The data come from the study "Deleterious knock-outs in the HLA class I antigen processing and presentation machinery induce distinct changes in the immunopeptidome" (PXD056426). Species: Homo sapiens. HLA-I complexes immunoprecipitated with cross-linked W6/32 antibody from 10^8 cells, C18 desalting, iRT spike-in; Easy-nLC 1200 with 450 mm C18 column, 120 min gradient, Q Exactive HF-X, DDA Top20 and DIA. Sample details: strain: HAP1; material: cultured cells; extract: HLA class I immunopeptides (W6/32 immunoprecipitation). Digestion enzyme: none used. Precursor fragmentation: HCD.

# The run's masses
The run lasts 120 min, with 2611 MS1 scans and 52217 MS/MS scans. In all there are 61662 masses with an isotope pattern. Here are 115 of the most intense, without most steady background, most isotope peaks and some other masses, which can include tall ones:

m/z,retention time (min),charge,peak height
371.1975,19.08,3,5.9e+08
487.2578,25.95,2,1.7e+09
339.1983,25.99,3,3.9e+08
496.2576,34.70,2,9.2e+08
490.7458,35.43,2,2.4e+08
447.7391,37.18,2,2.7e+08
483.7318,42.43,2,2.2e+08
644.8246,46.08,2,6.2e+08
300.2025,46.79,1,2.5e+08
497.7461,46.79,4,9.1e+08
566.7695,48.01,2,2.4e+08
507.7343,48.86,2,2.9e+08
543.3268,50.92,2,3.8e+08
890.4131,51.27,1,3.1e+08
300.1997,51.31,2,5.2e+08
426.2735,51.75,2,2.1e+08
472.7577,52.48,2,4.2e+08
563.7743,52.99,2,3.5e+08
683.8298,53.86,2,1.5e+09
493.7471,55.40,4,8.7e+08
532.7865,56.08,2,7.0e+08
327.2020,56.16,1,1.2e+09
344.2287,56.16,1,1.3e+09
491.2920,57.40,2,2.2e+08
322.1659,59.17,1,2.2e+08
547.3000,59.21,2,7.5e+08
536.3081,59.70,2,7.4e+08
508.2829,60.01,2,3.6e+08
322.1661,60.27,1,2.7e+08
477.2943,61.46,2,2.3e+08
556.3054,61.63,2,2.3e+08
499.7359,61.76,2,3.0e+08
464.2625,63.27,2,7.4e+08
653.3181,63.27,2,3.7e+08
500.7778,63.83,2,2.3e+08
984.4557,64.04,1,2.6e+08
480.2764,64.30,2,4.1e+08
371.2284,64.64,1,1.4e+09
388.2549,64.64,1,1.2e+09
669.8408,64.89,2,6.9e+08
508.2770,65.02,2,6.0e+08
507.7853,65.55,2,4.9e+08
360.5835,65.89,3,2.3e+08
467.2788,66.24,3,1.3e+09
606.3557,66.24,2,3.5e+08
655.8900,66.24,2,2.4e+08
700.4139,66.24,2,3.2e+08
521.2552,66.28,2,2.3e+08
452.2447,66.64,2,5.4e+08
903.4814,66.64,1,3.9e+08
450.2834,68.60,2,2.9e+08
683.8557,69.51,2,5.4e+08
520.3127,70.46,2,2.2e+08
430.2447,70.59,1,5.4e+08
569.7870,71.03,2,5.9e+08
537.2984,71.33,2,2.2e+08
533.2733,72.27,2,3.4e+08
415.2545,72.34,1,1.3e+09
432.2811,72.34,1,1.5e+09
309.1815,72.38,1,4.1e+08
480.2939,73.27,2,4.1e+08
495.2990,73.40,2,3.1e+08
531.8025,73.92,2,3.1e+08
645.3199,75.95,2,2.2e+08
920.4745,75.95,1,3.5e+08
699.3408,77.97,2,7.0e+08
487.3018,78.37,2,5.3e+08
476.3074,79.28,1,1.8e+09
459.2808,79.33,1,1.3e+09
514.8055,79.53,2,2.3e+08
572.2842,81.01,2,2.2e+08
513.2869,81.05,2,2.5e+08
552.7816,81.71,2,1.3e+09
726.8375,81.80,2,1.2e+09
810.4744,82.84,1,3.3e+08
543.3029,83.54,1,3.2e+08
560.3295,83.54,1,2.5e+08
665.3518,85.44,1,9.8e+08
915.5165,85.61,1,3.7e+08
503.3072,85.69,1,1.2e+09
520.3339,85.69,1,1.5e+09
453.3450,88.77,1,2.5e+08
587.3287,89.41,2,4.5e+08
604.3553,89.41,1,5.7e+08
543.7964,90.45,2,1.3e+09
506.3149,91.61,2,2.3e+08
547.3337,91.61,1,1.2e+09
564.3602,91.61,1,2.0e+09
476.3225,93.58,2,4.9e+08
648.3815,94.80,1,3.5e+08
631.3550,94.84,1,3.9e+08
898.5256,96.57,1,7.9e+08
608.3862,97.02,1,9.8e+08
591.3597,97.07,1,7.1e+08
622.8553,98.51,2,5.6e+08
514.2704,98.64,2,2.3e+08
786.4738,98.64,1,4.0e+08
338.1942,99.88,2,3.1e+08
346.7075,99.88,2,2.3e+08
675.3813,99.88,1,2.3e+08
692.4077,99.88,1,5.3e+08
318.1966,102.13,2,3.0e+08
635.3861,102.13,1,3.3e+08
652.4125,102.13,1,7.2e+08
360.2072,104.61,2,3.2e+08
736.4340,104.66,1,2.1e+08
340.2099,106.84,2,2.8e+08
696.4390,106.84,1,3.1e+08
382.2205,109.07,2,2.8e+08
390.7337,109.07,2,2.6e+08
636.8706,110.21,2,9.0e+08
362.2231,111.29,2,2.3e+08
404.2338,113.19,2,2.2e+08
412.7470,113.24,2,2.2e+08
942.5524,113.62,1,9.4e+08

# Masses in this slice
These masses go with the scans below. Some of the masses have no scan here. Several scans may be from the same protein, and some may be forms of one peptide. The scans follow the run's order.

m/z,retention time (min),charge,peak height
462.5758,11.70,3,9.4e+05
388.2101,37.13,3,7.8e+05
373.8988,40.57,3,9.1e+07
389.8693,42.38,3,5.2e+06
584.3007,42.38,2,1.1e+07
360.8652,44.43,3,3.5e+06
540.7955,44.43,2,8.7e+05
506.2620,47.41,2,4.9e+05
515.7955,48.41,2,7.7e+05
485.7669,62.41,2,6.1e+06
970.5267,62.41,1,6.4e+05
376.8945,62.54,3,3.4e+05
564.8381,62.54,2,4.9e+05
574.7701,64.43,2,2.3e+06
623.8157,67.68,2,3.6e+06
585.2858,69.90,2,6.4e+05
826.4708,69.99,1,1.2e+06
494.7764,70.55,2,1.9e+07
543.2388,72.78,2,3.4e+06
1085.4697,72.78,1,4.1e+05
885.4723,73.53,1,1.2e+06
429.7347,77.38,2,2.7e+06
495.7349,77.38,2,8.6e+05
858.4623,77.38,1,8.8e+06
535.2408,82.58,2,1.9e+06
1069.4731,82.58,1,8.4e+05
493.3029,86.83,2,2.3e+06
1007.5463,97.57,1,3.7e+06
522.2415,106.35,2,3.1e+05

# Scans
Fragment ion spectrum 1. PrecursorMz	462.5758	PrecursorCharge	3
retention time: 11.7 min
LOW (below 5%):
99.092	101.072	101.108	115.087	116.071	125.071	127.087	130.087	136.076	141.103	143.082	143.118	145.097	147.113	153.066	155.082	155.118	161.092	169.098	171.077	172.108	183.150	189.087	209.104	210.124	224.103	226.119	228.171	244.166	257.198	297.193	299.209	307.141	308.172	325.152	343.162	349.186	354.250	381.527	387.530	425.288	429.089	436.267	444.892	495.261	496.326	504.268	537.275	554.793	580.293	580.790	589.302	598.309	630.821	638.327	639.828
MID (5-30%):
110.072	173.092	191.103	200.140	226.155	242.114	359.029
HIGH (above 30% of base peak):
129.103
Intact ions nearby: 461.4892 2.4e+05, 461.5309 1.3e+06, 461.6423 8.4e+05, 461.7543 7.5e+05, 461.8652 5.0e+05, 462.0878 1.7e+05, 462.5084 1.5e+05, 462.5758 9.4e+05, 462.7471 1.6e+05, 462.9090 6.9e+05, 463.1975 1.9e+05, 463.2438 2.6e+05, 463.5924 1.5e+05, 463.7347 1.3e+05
Best match: KVAHSDKPGSTSTA, 95%
Fragment ions:
y2 191.103
b2 228.171
b3 299.209
b4 436.267
b6 638.327
b10++ 504.268
b11++ 554.793
b12++ 598.309
y2-H2O 173.092
b3-H2O++ 141.103
b4-NH3++ 210.124
b10-H2O++ 495.261
b12-H2O++ 589.302
b13-H2O++ 639.828
a1 101.108
int. PGS-H2O 224.103
int. PGS 242.114
int. VAH 308.172
int. PGST 343.162
immonium H 110.072

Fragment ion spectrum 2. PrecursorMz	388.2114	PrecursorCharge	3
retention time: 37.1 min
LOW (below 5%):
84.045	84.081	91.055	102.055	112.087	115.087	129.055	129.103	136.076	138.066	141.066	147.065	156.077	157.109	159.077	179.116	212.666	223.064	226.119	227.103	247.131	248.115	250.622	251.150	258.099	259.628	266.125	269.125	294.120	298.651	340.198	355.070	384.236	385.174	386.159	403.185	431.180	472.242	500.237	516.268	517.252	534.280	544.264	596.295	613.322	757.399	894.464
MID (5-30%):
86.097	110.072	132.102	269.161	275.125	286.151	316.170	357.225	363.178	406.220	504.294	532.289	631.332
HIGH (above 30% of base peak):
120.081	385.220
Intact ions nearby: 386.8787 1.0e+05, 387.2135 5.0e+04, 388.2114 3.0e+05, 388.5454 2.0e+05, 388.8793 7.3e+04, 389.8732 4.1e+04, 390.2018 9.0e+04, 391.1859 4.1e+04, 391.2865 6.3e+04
Best match: REVFPQHHL, 99%
Fragment ions:
y1 132.102
y2 269.161
y3 406.220
y4 534.280
y5 631.332
y5++ 316.170
b2 286.151
b3 385.220
b4 532.289
b6 757.399
b7 894.464
b8++ 516.268
y2-H2O 251.150
y4-NH3 517.252
b2-NH3 269.125
a3 357.225
a4 504.294
int. PQ 226.119
int. HH-CO 247.131
int. QH 266.125
int. HH 275.125
int. PQH 363.178
int. QHH 403.185
int. PQHH 500.237
immonium E-H2O 84.045
immonium L/I 86.097
immonium E 102.055
immonium H 110.072
immonium R-NH3 112.087
immonium F 120.081

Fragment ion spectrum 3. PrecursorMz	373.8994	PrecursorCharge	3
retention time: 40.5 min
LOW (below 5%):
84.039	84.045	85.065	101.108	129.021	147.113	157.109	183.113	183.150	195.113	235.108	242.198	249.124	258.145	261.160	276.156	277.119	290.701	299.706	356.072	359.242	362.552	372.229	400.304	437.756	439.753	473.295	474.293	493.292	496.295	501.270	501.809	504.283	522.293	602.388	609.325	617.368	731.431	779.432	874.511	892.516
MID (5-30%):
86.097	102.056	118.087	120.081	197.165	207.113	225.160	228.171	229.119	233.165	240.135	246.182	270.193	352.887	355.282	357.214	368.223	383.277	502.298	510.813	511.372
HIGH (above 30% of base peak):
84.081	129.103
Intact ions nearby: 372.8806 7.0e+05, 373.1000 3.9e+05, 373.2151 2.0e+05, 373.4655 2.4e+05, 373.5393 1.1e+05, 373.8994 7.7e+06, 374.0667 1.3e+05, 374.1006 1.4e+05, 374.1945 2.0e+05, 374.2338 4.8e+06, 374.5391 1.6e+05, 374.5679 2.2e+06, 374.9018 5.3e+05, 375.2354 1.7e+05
Best match: RLIKSFEKV, 85%; or KLFEKVKEV, 5%
Fragment ions for the first candidate:
y1 118.087
y2 246.182
y4 522.293
y5 609.325
b2 270.193
b3 383.277
b4 511.372
b5++ 299.706
b7 874.511
b8++ 501.809
y2-H2O 228.171
y3-H2O 357.214
y4-H2O 504.283
y8-H2O++ 473.295
b5-H2O++ 290.701
b8-NH3++ 493.292
a2 242.198
a3 355.282
precursor-NH3+++ 368.223
immonium E-H2O 84.045
immonium K-NH3 84.081
immonium L/I 86.097
immonium K 101.108
immonium E 102.056
immonium F 120.081

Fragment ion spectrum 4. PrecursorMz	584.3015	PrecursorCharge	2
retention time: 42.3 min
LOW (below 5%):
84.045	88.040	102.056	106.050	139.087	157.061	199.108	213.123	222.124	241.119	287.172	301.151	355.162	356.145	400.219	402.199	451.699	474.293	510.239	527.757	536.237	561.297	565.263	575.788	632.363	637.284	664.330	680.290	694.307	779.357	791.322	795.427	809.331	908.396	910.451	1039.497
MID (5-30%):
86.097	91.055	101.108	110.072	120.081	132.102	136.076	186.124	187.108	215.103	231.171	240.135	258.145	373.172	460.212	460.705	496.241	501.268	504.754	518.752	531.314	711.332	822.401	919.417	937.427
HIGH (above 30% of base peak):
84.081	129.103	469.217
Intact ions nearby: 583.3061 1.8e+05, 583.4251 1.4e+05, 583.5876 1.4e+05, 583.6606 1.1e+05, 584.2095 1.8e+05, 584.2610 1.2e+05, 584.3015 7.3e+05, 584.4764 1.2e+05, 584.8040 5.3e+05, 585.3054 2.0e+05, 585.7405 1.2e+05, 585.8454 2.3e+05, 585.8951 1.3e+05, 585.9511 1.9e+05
Best match: KEDYTGKDVL, 99%
Fragment ions:
y1 132.102
y2 231.171
y4 474.293
y5 531.314
y6 632.363
y7 795.427
y8 910.451
y9 1039.497
b2 258.145
b3 373.172
b4 536.237
b5 637.284
b6 694.307
b7 822.401
b8 937.427
b8++ 469.217
b9++ 518.752
b2-H2O 240.135
b2-NH3 241.119
b3-H2O 355.162
b3-NH3 356.145
b8-H2O 919.417
b8-H2O++ 460.212
b8-NH3++ 460.705
b9-NH3++ 510.239
a1 101.108
precursor-NH3++ 575.788
int. TGK 287.172
int. GKD 301.151
int. GKDV 400.219
int. TGKD 402.199
immonium E-H2O 84.045
immonium K-NH3 84.081
immonium L/I 86.097
immonium D 88.040
immonium E 102.056
immonium Y 136.076

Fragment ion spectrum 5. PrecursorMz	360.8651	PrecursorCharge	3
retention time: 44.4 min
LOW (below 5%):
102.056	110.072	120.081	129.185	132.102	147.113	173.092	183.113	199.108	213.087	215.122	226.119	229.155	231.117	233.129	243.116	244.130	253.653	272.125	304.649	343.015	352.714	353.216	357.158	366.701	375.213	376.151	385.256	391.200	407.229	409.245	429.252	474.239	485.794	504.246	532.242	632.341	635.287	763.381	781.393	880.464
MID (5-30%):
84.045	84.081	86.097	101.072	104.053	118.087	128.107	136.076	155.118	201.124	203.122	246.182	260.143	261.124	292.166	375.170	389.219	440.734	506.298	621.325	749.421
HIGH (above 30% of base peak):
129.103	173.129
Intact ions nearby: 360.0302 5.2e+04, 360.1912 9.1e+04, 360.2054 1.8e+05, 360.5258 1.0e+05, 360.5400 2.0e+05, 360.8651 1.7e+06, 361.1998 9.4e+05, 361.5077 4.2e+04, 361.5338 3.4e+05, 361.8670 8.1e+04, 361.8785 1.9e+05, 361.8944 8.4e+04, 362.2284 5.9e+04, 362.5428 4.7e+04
Best match: TVMKDPYKV, 99%
Fragment ions:
y1 118.087
y2 246.182
y3 409.245
y4 506.298
y4++ 253.653
y5 621.325
y6 749.421
y6++ 375.213
y7 880.464
y7++ 440.734
b2 201.124
y2-NH3 229.155
y6-NH3++ 366.701
b2-H2O 183.113
a2 173.129
int. VM-CO 203.122
int. DP 213.087
int. VM 231.117
int. PY-CO 233.129
int. KD 244.130
int. MK 260.143
int. PY 261.124
int. YK 292.166
int. MKD 375.170
int. DPY 376.151
int. PYK 389.219
int. VMKD 474.239
int. KDPY 504.246
immonium K-NH3 84.081
immonium M 104.053
immonium Y 136.076

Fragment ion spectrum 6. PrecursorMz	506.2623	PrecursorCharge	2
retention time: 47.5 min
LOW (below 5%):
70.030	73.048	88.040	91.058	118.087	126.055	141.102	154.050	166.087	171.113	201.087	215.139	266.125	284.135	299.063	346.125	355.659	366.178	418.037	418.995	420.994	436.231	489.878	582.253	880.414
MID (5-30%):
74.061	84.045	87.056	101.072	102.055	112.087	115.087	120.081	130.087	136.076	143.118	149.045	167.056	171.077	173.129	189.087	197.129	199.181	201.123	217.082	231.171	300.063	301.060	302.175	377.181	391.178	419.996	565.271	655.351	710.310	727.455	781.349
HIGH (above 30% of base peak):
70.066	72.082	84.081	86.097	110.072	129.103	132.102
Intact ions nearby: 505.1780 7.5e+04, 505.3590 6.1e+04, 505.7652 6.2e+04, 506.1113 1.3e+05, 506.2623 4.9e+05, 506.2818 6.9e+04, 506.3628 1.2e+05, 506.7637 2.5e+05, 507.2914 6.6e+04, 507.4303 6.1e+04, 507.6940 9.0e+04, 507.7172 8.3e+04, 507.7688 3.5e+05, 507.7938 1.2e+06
Best match: SEEVHQAVL, 98%
Fragment ions:
y1 132.102
y2 231.171
b2 217.082
b3 346.125
b5 582.253
b6 710.310
b6++ 355.659
b7 781.349
b7++ 391.178
b8 880.414
a2 189.087
int. AV-CO 143.118
int. AV 171.113
int. HQ 266.125
int. EVH 366.178
int. VHQA 436.231
immonium V 72.082
immonium E-H2O 84.045
immonium L/I 86.097
immonium Q 101.072
immonium E 102.055
immonium H 110.072

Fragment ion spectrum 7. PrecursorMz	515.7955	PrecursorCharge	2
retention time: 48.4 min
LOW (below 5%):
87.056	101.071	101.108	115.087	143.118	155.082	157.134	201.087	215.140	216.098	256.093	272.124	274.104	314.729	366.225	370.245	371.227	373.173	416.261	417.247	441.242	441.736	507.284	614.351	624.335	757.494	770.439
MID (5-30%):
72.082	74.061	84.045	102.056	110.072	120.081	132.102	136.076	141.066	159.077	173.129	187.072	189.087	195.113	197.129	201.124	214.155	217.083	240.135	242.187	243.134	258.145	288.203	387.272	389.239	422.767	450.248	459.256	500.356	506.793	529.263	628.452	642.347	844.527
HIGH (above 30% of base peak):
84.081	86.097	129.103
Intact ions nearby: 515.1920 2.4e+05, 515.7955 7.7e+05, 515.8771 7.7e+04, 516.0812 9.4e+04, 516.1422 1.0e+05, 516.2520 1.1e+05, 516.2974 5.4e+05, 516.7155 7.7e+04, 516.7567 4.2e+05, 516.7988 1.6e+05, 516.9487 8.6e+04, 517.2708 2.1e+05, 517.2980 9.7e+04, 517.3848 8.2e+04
Best match: KEDGVIKEL, 90%; or DAKDVIKEI, 10%
Fragment ions for the first candidate:
y1 132.102
y3 389.239
b2 258.145
b3 373.173
b5 529.263
b6 642.347
b7 770.439
b8++ 450.248
y2-H2O 243.134
y3-H2O 371.227
b2-H2O 240.135
b6-H2O 624.335
b8-H2O++ 441.242
b8-NH3++ 441.736
a1 101.108
a6 614.351
precursor-H2O++ 506.793
precursor-NH3++ 507.284
int. DGV 272.124
immonium V 72.082
immonium E-H2O 84.045
immonium K-NH3 84.081
immonium L/I 86.097
immonium E 102.056

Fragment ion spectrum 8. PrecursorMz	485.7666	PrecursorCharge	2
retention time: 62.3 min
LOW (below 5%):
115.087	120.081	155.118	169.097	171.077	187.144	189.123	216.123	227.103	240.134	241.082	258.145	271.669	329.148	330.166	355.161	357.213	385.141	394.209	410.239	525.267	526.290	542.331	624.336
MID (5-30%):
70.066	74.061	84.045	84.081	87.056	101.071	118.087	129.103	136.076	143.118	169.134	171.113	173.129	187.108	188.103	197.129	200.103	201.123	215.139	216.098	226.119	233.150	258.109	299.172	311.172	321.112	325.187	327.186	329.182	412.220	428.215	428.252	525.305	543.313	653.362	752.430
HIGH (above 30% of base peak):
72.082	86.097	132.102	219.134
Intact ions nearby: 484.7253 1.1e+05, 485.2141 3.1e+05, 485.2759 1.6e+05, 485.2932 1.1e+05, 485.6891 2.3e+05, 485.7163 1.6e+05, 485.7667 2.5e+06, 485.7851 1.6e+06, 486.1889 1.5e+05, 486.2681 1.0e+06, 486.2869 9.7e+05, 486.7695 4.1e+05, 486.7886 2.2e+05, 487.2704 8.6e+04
Best match: VAQEPVNTL, 99%
Fragment ions:
y1 132.102
y2 233.150
y5 543.313
b2 171.113
b3 299.172
b4 428.215
b5 525.267
b6 624.336
y2-H2O 215.139
y3-H2O 329.182
y3-NH3 330.166
y4-H2O 428.252
y5-H2O 525.305
y5-NH3 526.290
a2 143.118
int. PV-CO 169.134
int. NT-CO 188.103
int. PV 197.129
int. AQ 200.103
int. NT 216.098
int. EP 227.103
int. QE 258.109
int. PVN 311.172
int. AQE 329.148
int. QEP 355.161
int. PVNT 412.220
immonium P 70.066
immonium V 72.082
immonium T 74.061
immonium E-H2O 84.045
immonium L/I 86.097
immonium N 87.056
immonium Q 101.071

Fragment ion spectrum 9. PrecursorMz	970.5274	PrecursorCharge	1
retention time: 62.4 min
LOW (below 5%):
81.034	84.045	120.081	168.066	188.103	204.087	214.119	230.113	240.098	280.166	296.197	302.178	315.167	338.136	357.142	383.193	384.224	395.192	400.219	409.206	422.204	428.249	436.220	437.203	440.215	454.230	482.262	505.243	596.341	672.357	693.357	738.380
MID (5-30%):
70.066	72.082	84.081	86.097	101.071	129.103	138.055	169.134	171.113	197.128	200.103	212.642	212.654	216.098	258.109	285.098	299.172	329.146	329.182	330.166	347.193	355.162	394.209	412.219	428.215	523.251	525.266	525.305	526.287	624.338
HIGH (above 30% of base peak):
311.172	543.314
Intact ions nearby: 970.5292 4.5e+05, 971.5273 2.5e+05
Same neutral mass as scan 8, in a different charge state and at about the same time. Recurring here: scan 8's b2, b3, b4, b5, b6 and y5.
Best match: VAQEPVNTL, 99%
Fragment ions:
y3 347.193
y5 543.314
y6 672.357
b2 171.113
b3 299.172
b4 428.215
b5 525.266
b6 624.338
b7 738.380
y3-H2O 329.182
y4-H2O 428.249
y5-H2O 525.305
y5-NH3 526.287
a4 400.219
a6 596.341
int. PV-CO 169.134
int. NT-CO 188.103
int. PV 197.128
int. AQ 200.103
int. VN 214.119
int. NT 216.098
int. QE-CO 230.113
int. QE-H2O 240.098
int. QE 258.109
int. PVN 311.172
int. VNT 315.167
int. AQE 329.146
int. QEP 355.162
int. PVNT 412.219
int. EPVN 440.215
int. QEPV 454.230
immonium P 70.066
immonium V 72.082
immonium E-H2O 84.045
immonium L/I 86.097
immonium Q 101.071

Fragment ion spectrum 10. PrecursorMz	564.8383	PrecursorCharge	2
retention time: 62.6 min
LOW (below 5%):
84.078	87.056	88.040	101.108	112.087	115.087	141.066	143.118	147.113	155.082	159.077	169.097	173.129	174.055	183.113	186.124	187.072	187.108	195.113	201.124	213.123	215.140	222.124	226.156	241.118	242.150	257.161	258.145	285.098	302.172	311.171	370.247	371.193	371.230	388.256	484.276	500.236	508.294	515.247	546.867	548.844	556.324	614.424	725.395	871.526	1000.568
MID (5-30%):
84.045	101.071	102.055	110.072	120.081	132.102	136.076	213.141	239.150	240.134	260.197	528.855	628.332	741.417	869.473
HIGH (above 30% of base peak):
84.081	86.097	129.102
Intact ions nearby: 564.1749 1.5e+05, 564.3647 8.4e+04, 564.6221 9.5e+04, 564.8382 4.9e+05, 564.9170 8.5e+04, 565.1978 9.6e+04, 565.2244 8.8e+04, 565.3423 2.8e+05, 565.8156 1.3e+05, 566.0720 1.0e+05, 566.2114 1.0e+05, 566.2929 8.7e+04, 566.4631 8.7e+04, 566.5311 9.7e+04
Best match: KEAADIIQKL, 99%
Fragment ions:
y1 132.102
y2 260.197
y3 388.256
y5 614.424
y8 871.526
y9 1000.568
b2 258.145
b5 515.247
b6 628.332
b7 741.417
b8 869.473
y3-H2O 370.247
y3-NH3 371.230
b2-H2O 240.134
b2-NH3 241.118
b3-H2O 311.171
a1 101.108
precursor-NH3++ 556.324
int. AADI 371.193
immonium E-H2O 84.045
immonium K-NH3 84.081
immonium L/I 86.097
immonium D 88.040
immonium Q 101.071
immonium E 102.055

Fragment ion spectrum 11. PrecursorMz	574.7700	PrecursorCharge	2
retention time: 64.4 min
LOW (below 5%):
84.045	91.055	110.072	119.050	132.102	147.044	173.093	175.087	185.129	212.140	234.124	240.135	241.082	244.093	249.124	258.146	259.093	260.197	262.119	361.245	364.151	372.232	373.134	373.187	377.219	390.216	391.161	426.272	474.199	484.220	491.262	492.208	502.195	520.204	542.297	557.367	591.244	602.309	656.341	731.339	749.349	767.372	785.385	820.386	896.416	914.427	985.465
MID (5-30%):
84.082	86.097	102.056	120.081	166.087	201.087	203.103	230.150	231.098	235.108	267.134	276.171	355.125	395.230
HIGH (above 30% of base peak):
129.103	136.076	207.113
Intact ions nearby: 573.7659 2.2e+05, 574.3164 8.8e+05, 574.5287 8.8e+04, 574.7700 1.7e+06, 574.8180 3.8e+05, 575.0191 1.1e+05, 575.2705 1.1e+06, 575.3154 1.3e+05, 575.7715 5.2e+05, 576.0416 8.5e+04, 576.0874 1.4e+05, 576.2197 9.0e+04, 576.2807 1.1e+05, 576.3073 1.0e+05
Best match: YAEENFKTF, 99%
Fragment ions:
y1 166.087
y2 267.134
y3 395.230
y4 542.297
y5 656.341
y6 785.385
y7 914.427
y8 985.465
b2 235.108
b3 364.151
y2-H2O 249.124
y3-H2O 377.219
y6-H2O 767.372
y7-H2O 896.416
a2 207.113
int. AE-CO 173.093
int. AE 201.087
int. KT-H2O 212.140
int. KT 230.150
int. EE-CO 231.098
int. NF-CO 234.124
int. EE-H2O 241.082
int. EN 244.093
int. EE 259.093
int. NF 262.119
int. FK 276.171
int. EEN-H2O 355.125
int. EEN 373.134
int. NFK 390.216
int. ENF 391.161
int. NFKT 491.262
int. EENF 520.204
immonium E-H2O 84.045
immonium K-NH3 84.082
immonium E 102.056
immonium F 120.081
immonium Y 136.076

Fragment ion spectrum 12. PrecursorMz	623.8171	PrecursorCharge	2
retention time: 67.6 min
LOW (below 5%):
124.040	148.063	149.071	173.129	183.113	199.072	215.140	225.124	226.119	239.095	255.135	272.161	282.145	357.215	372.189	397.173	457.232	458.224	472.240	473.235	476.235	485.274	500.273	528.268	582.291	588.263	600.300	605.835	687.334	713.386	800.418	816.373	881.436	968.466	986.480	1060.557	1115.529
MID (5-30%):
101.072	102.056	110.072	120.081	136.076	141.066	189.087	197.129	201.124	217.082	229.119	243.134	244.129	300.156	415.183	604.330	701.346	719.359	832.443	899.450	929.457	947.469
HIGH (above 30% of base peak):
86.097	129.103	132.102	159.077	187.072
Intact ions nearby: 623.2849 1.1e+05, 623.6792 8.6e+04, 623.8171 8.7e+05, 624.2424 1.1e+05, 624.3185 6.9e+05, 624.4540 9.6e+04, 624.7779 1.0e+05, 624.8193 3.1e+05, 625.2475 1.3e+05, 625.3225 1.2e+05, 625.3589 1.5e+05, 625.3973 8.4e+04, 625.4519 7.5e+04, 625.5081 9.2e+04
Best match: GELDLDKQSEL, 99%
Fragment ions:
y1 132.102
y4 476.235
y5 604.330
y6 719.359
y7 832.443
y8 947.469
y9 1060.557
b2 187.072
b3 300.156
b4 415.183
b5 528.268
b8 899.450
b9 986.480
b10 1115.529
y2-H2O 243.134
y4-H2O 458.224
y6-H2O 701.346
y8-H2O 929.457
b3-H2O 282.145
b4-H2O 397.173
b8-H2O 881.436
b9-H2O 968.466
a2 159.077
a3 272.161
a5 500.273
int. SE-CO 189.087
int. SE-H2O 199.072
int. LD-CO 201.124
int. SE 217.082
int. LD 229.119
int. DK 244.129
int. LDK 357.215
int. DKQ 372.189
int. LDLD 457.232
int. DLDK 472.240
int. KQSE 473.235
int. LDKQ 485.274
immonium L/I 86.097
immonium Q 101.072
immonium E 102.056

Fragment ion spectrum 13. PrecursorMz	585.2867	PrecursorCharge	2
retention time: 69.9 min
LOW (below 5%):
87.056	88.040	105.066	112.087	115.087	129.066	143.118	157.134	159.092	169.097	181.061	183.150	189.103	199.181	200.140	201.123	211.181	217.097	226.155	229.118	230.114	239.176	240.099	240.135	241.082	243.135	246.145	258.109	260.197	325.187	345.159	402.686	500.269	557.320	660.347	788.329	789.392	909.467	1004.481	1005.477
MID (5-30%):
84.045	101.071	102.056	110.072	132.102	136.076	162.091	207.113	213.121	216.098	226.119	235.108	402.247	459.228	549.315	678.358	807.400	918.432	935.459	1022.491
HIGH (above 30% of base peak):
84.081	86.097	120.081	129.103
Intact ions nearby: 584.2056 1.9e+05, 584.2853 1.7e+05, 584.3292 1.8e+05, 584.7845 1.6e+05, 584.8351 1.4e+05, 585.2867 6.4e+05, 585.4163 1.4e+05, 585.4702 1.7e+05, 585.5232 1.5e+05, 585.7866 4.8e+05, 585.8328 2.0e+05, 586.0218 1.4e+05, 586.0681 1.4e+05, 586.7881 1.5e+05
Best match: FSQEEFRNL, 99%
Fragment ions:
y1 132.102
y2 246.145
y3 402.247
y4 549.315
y5 678.358
y6 807.400
y7 935.459
y8 1022.491
b2 235.108
y2-NH3 229.118
y5-H2O 660.347
y6-H2O 789.392
y7-NH3 918.432
y7-H2O++ 459.228
y8-H2O 1004.481
b2-H2O 217.097
b3-H2O 345.159
a2 207.113
int. SQ 216.098
int. QE-CO 230.114
int. QE-H2O 240.099
int. QE 258.109
immonium E-H2O 84.045
immonium L/I 86.097
immonium N 87.056
immonium Q 101.071
immonium E 102.056
immonium R-NH3 112.087
immonium F 120.081
y8-H2O M+1 1005.477

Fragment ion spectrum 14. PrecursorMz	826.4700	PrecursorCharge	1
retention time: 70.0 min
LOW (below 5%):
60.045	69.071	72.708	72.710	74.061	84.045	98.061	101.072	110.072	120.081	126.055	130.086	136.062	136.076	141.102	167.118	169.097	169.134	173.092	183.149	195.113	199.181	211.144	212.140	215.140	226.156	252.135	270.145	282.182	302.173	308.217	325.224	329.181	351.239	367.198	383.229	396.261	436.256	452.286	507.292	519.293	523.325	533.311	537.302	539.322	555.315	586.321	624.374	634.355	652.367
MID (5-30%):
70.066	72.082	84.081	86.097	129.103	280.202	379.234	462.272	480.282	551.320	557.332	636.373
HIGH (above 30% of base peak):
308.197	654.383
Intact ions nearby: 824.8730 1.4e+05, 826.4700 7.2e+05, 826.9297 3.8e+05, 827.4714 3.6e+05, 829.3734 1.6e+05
Best match: TAPPIATGV, 99%
Fragment ions:
y6 557.332
y7 654.383
b2 173.092
b3 270.145
b4 367.198
b5 480.282
b6 551.320
b7 652.367
y4-H2O 329.181
y6-H2O 539.322
y7-H2O 636.373
b5-H2O 462.272
b6-H2O 533.311
b7-H2O 634.355
a1 74.061
a5 452.286
a6 523.325
a7 624.374
int. AP-CO 141.102
int. PP-CO 167.118
int. AP 169.097
int. PI-CO 183.149
int. PP 195.113
int. PI 211.144
int. PIA 282.182
int. PPI 308.197
int. APPI 379.234
int. PIAT 383.229
int. PPIATG 537.302
immonium P 70.066
immonium V 72.082
immonium L/I 86.097

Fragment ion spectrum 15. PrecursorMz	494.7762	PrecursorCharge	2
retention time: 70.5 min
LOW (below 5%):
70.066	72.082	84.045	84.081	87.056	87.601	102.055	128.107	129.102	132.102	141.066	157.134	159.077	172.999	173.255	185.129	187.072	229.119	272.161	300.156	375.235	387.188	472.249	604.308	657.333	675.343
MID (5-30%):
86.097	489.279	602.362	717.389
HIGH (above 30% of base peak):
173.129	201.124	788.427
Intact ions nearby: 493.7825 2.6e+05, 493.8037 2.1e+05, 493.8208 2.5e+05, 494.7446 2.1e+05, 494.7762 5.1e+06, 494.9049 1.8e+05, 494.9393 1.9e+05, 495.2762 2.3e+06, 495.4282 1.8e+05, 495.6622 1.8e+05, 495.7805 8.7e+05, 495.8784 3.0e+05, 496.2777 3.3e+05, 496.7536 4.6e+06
Best match: SLADLNSRL, 99%
Fragment ions:
y1 132.102
y3 375.235
y4 489.279
y5 602.362
y6 717.389
y7 788.427
b2 201.124
b3 272.161
b4 387.188
y4-NH3 472.249
a2 173.129
int. LA-CO 157.134
int. AD-CO 159.077
int. LA 185.129
int. AD 187.072
int. DL 229.119
int. LAD 300.156
immonium L/I 86.097
immonium N 87.056

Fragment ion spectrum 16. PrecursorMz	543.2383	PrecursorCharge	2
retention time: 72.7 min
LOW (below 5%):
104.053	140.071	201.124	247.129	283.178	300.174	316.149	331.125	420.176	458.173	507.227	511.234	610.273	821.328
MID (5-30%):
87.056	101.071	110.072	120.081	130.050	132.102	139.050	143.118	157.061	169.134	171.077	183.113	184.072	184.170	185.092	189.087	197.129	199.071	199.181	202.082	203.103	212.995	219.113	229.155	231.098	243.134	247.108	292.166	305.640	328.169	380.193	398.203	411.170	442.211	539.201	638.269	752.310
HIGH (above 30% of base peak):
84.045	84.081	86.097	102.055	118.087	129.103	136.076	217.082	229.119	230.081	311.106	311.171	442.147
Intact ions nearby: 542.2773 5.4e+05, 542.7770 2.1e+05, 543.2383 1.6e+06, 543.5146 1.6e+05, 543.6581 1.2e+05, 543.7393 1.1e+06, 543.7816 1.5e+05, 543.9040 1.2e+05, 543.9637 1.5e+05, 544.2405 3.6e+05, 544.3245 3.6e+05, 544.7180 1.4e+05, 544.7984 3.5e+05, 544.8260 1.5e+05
Best match: YM[Oxidation]MPVNSEV, 95%
Fragment ions:
y1 118.087
y2 247.129
b2 311.106
b3 442.147
b4 539.201
b5 638.269
b6 752.310
y2-H2O 229.119
y3-H2O 316.149
b2-CH4SO 247.108
b7-H2O 821.328
a5 610.273
precursor-CH4SO++ 511.234
int. PVN 311.171
int. MPV 328.169
int. NSE 331.125
int. PVNS 398.203
int. MPVN 442.211
immonium E-H2O 84.045
immonium N 87.056
immonium E 102.055
immonium M 104.053
immonium Y 136.076

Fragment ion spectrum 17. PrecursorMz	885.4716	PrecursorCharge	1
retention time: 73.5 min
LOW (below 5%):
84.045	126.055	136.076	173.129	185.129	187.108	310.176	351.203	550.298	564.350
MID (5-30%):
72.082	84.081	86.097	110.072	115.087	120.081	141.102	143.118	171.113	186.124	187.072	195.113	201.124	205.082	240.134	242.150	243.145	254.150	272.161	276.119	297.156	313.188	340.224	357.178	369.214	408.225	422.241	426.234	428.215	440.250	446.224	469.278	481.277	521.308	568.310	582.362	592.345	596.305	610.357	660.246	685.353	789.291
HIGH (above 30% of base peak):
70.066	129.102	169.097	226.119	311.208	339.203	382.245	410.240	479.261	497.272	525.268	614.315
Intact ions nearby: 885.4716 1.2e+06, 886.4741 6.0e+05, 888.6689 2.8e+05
Best match: SLAPAGIADA, 99%
Fragment ions:
y2 205.082
y3 276.119
y5 446.224
y7 614.315
y8 685.353
b2 201.124
b3 272.161
b4 369.214
b5 440.250
b6 497.272
b7 610.357
y2-H2O 187.072
y5-H2O 428.215
y7-H2O 596.305
b5-H2O 422.241
b6-H2O 479.261
b7-H2O 592.345
a2 173.129
a6 469.278
a7 582.362
int. PAG 226.119
int. APA 240.134
int. AGI 242.150
int. APAG 297.156
int. AGIA 313.188
int. PAGI 339.203
int. GIAD 357.178
int. PAGIA 410.240
int. PAGIAD 525.268
immonium P 70.066
immonium L/I 86.097

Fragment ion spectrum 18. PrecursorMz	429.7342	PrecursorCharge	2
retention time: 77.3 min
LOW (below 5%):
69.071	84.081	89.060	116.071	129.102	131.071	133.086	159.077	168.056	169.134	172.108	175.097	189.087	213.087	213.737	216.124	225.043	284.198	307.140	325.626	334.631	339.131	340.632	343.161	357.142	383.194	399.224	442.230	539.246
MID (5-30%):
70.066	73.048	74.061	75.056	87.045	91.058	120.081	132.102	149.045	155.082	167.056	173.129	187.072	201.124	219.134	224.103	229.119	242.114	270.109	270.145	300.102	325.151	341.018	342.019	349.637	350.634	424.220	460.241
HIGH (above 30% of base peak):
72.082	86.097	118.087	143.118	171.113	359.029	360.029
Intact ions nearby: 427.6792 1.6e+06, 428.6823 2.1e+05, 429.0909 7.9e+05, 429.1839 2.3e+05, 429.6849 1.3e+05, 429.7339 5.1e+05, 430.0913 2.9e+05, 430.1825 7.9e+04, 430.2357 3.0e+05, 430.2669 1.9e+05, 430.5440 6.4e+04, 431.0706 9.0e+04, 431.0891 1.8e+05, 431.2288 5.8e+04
Best match: GIIDPGSTV, 99%
Fragment ions:
y1 118.087
y2 219.134
y5 460.241
b2 171.113
b3 284.198
b4 399.224
y2-H2O 201.124
y5-H2O 442.230
a2 143.118
int. PG 155.082
int. ST 189.087
int. DP 213.087
int. PGS-H2O 224.103
int. ID 229.119
int. PGS 242.114
int. DPG 270.109
int. PGST 343.161
int. DPGS 357.142
int. IDPG 383.194
immonium P 70.066
immonium V 72.082
immonium T 74.061
immonium L/I 86.097

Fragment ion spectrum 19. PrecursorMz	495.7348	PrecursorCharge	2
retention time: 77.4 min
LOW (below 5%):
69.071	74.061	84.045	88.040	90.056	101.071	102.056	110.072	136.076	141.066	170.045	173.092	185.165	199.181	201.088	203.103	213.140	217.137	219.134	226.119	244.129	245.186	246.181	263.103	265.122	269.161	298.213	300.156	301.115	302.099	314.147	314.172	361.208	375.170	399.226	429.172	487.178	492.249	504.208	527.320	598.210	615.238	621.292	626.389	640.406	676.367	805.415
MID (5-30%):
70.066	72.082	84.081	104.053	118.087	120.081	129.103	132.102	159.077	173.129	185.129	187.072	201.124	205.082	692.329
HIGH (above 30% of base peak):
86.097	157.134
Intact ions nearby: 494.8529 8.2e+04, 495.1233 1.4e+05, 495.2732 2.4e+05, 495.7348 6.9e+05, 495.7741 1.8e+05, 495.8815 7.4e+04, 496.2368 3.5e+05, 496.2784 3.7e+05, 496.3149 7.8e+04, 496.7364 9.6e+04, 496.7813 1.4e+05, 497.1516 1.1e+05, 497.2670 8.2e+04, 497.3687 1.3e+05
Best match: GEDGQQMIL, 99%
Fragment ions:
y1 132.102
y2 245.186
b2 187.072
b3 302.099
b5 487.178
b6 615.238
b6-NH3 598.210
a2 159.077
int. DGQ 301.115
int. GQQ 314.147
int. DGQQ 429.172
immonium E-H2O 84.045
immonium L/I 86.097
immonium D 88.040
immonium Q 101.071
immonium E 102.056
immonium M 104.053

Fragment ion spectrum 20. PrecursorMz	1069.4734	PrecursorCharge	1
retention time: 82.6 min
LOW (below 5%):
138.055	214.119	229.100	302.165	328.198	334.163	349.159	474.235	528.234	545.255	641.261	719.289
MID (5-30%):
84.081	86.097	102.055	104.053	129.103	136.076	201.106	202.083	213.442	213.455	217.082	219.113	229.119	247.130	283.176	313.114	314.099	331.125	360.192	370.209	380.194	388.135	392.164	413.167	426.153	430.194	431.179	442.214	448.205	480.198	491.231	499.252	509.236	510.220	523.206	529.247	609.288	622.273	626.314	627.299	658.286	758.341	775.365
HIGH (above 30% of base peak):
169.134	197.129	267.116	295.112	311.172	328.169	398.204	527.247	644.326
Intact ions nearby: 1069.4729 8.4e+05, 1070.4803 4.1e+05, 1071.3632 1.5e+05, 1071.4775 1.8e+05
Relative to scan 16, this peptide measures about 16.00 Da lighter. Shared peaks include that scan's y2. Moved by the same mass: scan 16's b2 to 295.112, b3 to 426.153, b4 to 523.206, b5 to 622.273.
Best match: YMMPVNSEV, 99%
Fragment ions:
y2 247.130
y3 334.163
y4 448.205
y6 644.326
y7 775.365
b2 295.112
b3 426.153
b4 523.206
b5 622.273
y2-H2O 229.119
y4-H2O 430.194
y4-NH3 431.179
y6-H2O 626.314
y6-NH3 627.299
y7-NH3 758.341
b6-NH3 719.289
a2 267.116
int. PVN 311.172
int. NSE-H2O 313.114
int. MPV 328.169
int. NSE 331.125
int. PVNS 398.204
int. MPVN 442.214
int. PVNSE 527.247
immonium E 102.055
immonium M 104.053
immonium Y 136.076

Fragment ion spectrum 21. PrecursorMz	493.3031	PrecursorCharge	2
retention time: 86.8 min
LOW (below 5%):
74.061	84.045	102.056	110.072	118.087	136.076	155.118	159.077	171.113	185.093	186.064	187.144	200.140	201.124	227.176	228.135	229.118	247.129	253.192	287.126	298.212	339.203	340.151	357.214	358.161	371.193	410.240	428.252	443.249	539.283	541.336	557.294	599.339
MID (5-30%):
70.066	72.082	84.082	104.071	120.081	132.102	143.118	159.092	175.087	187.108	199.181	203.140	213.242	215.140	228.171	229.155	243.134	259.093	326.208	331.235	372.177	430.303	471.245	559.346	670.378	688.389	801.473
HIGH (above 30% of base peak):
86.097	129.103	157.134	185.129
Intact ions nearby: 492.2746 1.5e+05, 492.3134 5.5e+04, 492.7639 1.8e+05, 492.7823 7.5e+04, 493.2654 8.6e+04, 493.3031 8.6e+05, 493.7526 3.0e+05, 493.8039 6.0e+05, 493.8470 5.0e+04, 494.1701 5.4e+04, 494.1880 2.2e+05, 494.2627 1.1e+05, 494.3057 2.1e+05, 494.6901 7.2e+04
Best match: ALLEEVKAL, 99%
Fragment ions:
y1 132.102
y2 203.140
y3 331.235
y4 430.303
y5 559.346
y6 688.389
y7 801.473
b2 185.129
b3 298.212
y5-H2O 541.336
y6-H2O 670.378
a2 157.134
int. LL-CO 199.181
int. KA 200.140
int. EV-CO 201.124
int. LE-CO 215.140
int. LL 227.176
int. VK 228.171
int. EV 229.118
int. LE 243.134
int. EE 259.093
int. EVK-H2O 339.203
int. EEV-H2O 340.151
int. EVK 357.214
int. EEV 358.161
int. LEE 372.177
int. EVKA 428.252
int. LEEV 471.245
immonium V 72.082
immonium E-H2O 84.045
immonium K-NH3 84.082
immonium L/I 86.097
immonium E 102.056

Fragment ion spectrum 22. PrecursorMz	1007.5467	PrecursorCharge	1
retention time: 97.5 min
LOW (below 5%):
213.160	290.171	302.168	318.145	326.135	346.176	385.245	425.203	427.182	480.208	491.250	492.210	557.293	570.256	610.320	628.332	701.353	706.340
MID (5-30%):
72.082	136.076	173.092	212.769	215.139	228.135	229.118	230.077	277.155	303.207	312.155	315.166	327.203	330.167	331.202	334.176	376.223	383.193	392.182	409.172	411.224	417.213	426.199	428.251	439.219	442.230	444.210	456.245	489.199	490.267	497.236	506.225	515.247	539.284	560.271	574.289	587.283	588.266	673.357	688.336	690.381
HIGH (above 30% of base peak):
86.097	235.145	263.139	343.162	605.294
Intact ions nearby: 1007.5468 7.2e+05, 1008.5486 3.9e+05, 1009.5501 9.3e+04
Best match: YVINDLTAV, 98%
Fragment ions:
y3 290.171
b2 263.139
b3 376.223
b4 490.267
b5 605.294
y4-H2O 385.245
b5-H2O 587.283
b5-NH3 588.266
b6-NH3 701.353
a2 235.145
int. DLT-H2O 312.155
int. VIN 327.203
int. DLT 330.167
int. IND 343.162
int. VIND 442.230
int. NDLT 444.210
int. INDL 456.245
immonium V 72.082
immonium L/I 86.097
immonium Y 136.076

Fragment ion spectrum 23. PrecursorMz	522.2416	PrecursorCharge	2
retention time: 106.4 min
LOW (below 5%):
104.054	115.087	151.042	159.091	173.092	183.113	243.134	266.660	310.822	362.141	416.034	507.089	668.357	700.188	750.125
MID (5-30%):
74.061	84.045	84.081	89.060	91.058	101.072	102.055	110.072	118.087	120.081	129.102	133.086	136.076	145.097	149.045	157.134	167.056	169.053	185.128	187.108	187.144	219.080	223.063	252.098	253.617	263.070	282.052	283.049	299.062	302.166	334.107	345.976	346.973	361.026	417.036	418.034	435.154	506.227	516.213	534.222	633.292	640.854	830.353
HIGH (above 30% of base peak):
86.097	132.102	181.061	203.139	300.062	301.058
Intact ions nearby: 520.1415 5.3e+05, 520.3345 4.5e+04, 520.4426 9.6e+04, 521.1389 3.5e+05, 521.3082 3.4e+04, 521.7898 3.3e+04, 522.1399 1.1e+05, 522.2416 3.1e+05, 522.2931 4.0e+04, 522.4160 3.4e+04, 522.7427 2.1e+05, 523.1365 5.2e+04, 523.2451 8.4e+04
Best match: none found

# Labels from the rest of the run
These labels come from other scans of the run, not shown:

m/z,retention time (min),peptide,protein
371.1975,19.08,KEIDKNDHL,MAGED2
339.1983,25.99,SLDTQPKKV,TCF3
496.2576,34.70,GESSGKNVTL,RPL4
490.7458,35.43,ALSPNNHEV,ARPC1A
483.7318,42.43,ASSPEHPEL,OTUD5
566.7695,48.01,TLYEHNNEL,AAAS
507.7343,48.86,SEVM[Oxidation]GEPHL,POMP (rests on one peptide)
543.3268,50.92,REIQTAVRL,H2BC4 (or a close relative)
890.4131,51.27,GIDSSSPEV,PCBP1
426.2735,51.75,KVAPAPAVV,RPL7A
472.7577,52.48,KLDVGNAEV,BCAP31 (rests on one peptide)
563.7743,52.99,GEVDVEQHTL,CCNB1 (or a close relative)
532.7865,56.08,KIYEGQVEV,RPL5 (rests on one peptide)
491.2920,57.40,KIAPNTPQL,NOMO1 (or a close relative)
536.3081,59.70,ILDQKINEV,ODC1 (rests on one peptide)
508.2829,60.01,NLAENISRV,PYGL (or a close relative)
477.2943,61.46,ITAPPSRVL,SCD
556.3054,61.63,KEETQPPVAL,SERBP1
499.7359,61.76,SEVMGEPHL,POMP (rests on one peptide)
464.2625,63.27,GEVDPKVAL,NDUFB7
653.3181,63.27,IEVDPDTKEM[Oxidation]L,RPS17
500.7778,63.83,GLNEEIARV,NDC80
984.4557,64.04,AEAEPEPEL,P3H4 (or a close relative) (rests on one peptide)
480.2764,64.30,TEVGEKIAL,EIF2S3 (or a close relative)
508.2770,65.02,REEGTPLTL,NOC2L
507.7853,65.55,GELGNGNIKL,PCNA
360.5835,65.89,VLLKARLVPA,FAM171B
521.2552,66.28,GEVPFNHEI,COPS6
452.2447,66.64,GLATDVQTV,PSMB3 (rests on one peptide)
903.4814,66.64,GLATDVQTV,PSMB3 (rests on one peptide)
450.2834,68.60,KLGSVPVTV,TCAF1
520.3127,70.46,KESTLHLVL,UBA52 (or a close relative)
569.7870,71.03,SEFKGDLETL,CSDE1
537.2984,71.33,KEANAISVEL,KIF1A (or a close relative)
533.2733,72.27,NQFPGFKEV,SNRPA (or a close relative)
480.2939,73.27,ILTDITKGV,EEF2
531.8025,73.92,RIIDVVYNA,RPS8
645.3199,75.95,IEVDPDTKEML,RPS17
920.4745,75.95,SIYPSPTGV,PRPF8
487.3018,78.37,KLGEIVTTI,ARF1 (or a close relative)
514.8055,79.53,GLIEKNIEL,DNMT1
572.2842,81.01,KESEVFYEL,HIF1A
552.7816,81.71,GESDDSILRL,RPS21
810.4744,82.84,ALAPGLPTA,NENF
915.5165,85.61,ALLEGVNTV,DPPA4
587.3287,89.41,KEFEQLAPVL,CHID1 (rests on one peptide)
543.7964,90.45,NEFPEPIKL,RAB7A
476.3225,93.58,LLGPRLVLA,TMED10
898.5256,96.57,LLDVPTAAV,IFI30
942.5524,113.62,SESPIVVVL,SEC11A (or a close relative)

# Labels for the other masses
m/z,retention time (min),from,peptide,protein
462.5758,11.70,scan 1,KVAHSDKPGSTSTA,VAPA
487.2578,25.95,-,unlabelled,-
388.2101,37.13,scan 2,REVFPQHHL,INTU
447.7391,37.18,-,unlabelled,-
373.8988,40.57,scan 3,RLIKSFEKV,MORC4
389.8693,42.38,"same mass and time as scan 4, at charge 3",KEDYTGKDVL,SMS
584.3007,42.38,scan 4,KEDYTGKDVL,SMS
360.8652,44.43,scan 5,TVMKDPYKV,GNL2
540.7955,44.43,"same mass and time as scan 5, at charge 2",TVMKDPYKV,GNL2
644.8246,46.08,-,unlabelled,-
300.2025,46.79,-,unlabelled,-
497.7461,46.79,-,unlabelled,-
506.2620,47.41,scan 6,SEEVHQAVL,DIS3L2
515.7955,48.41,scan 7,KEDGVIKEL,RTTN
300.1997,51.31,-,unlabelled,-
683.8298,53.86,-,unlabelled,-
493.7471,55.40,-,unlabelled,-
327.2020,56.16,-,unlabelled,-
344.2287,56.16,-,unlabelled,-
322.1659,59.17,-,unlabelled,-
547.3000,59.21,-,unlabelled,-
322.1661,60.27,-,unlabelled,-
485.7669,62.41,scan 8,VAQEPVNTL,PRRC2C
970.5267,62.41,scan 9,VAQEPVNTL,PRRC2C
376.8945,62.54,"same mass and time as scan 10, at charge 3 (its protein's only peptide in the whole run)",KEAADIIQKL,EXOC5 (rests on one peptide)
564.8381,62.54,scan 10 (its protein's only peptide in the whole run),KEAADIIQKL,EXOC5 (rests on one peptide)
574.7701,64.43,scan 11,YAEENFKTF,TBX1
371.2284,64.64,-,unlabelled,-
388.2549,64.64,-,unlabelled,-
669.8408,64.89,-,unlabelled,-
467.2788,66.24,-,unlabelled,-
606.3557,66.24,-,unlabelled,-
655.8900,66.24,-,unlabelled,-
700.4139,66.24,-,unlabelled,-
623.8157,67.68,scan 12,GELDLDKQSEL,KIFBP
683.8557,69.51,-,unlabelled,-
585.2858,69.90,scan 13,FSQEEFRNL,NUP160
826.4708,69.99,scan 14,TAPPIATGV,PRRC2C
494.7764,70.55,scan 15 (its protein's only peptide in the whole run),SLADLNSRL,MTARC1 (rests on one peptide)
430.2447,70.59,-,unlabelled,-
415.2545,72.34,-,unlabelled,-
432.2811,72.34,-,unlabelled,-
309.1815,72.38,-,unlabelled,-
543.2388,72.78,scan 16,YM[Oxidation]MPVNSEV,NUF2
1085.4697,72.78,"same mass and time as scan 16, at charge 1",YM[Oxidation]MPVNSEV,NUF2
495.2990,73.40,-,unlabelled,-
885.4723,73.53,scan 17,SLAPAGIADA,CENPN
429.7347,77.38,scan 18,GIIDPGSTV,VAPA
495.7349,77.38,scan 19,GEDGQQMIL,RTTN
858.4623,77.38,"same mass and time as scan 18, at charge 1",GIIDPGSTV,VAPA
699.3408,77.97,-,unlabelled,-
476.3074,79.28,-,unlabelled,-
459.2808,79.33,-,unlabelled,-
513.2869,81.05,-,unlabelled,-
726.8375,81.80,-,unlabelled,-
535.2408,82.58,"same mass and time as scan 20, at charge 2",YMMPVNSEV,NUF2
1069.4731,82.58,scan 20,YMMPVNSEV,NUF2
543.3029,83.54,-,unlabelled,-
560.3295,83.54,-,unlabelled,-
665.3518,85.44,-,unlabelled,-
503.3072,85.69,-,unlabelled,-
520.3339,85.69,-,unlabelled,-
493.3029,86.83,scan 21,ALLEEVKAL,KIFBP
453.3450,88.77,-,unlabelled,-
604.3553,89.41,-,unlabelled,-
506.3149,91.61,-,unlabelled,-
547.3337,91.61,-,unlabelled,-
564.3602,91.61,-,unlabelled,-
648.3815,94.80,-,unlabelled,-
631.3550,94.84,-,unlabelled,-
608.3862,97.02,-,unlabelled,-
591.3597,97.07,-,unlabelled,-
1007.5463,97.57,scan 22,YVINDLTAV,SMS
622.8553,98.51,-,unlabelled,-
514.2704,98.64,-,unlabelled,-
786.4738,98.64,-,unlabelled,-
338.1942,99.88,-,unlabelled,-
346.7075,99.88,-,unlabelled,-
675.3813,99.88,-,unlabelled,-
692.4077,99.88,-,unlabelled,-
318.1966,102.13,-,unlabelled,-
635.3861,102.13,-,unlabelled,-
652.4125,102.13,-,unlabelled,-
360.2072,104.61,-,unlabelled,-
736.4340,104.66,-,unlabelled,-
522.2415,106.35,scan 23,unlabelled,-
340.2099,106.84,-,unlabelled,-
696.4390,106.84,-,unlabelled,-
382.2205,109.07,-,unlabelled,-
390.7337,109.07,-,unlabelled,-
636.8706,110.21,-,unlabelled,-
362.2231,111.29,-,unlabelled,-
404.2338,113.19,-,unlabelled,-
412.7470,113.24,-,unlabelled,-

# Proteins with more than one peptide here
- Scans 1 and 18: 2 peptides of Vesicle-associated membrane protein-associated protein A (VAPA, Q9P0L0). These scans cover residues 66-74 and 205-218 of its 249 residues.
- Scans 4 and 22: 2 peptides of Spermine synthase (SMS, P52788). These scans cover residues 186-195 and 272-280 of its 366 residues.
- Scans 7 and 19: 2 peptides of Rotatin (RTTN, Q86VV8). These scans cover residues 1915-1923 and 2088-2096 of its 2226 residues.
- Scans 8, 9 and 14: 2 peptides of Protein PRRC2C (PRRC2C, Q9Y520). These scans cover residues 1464-1472 and 2273-2281 of its 2896 residues.
- Scans 12 and 21: 2 peptides of KIF-binding protein (KIFBP, Q96EK5). These scans cover residues 41-49 and 334-344 of its 621 residues.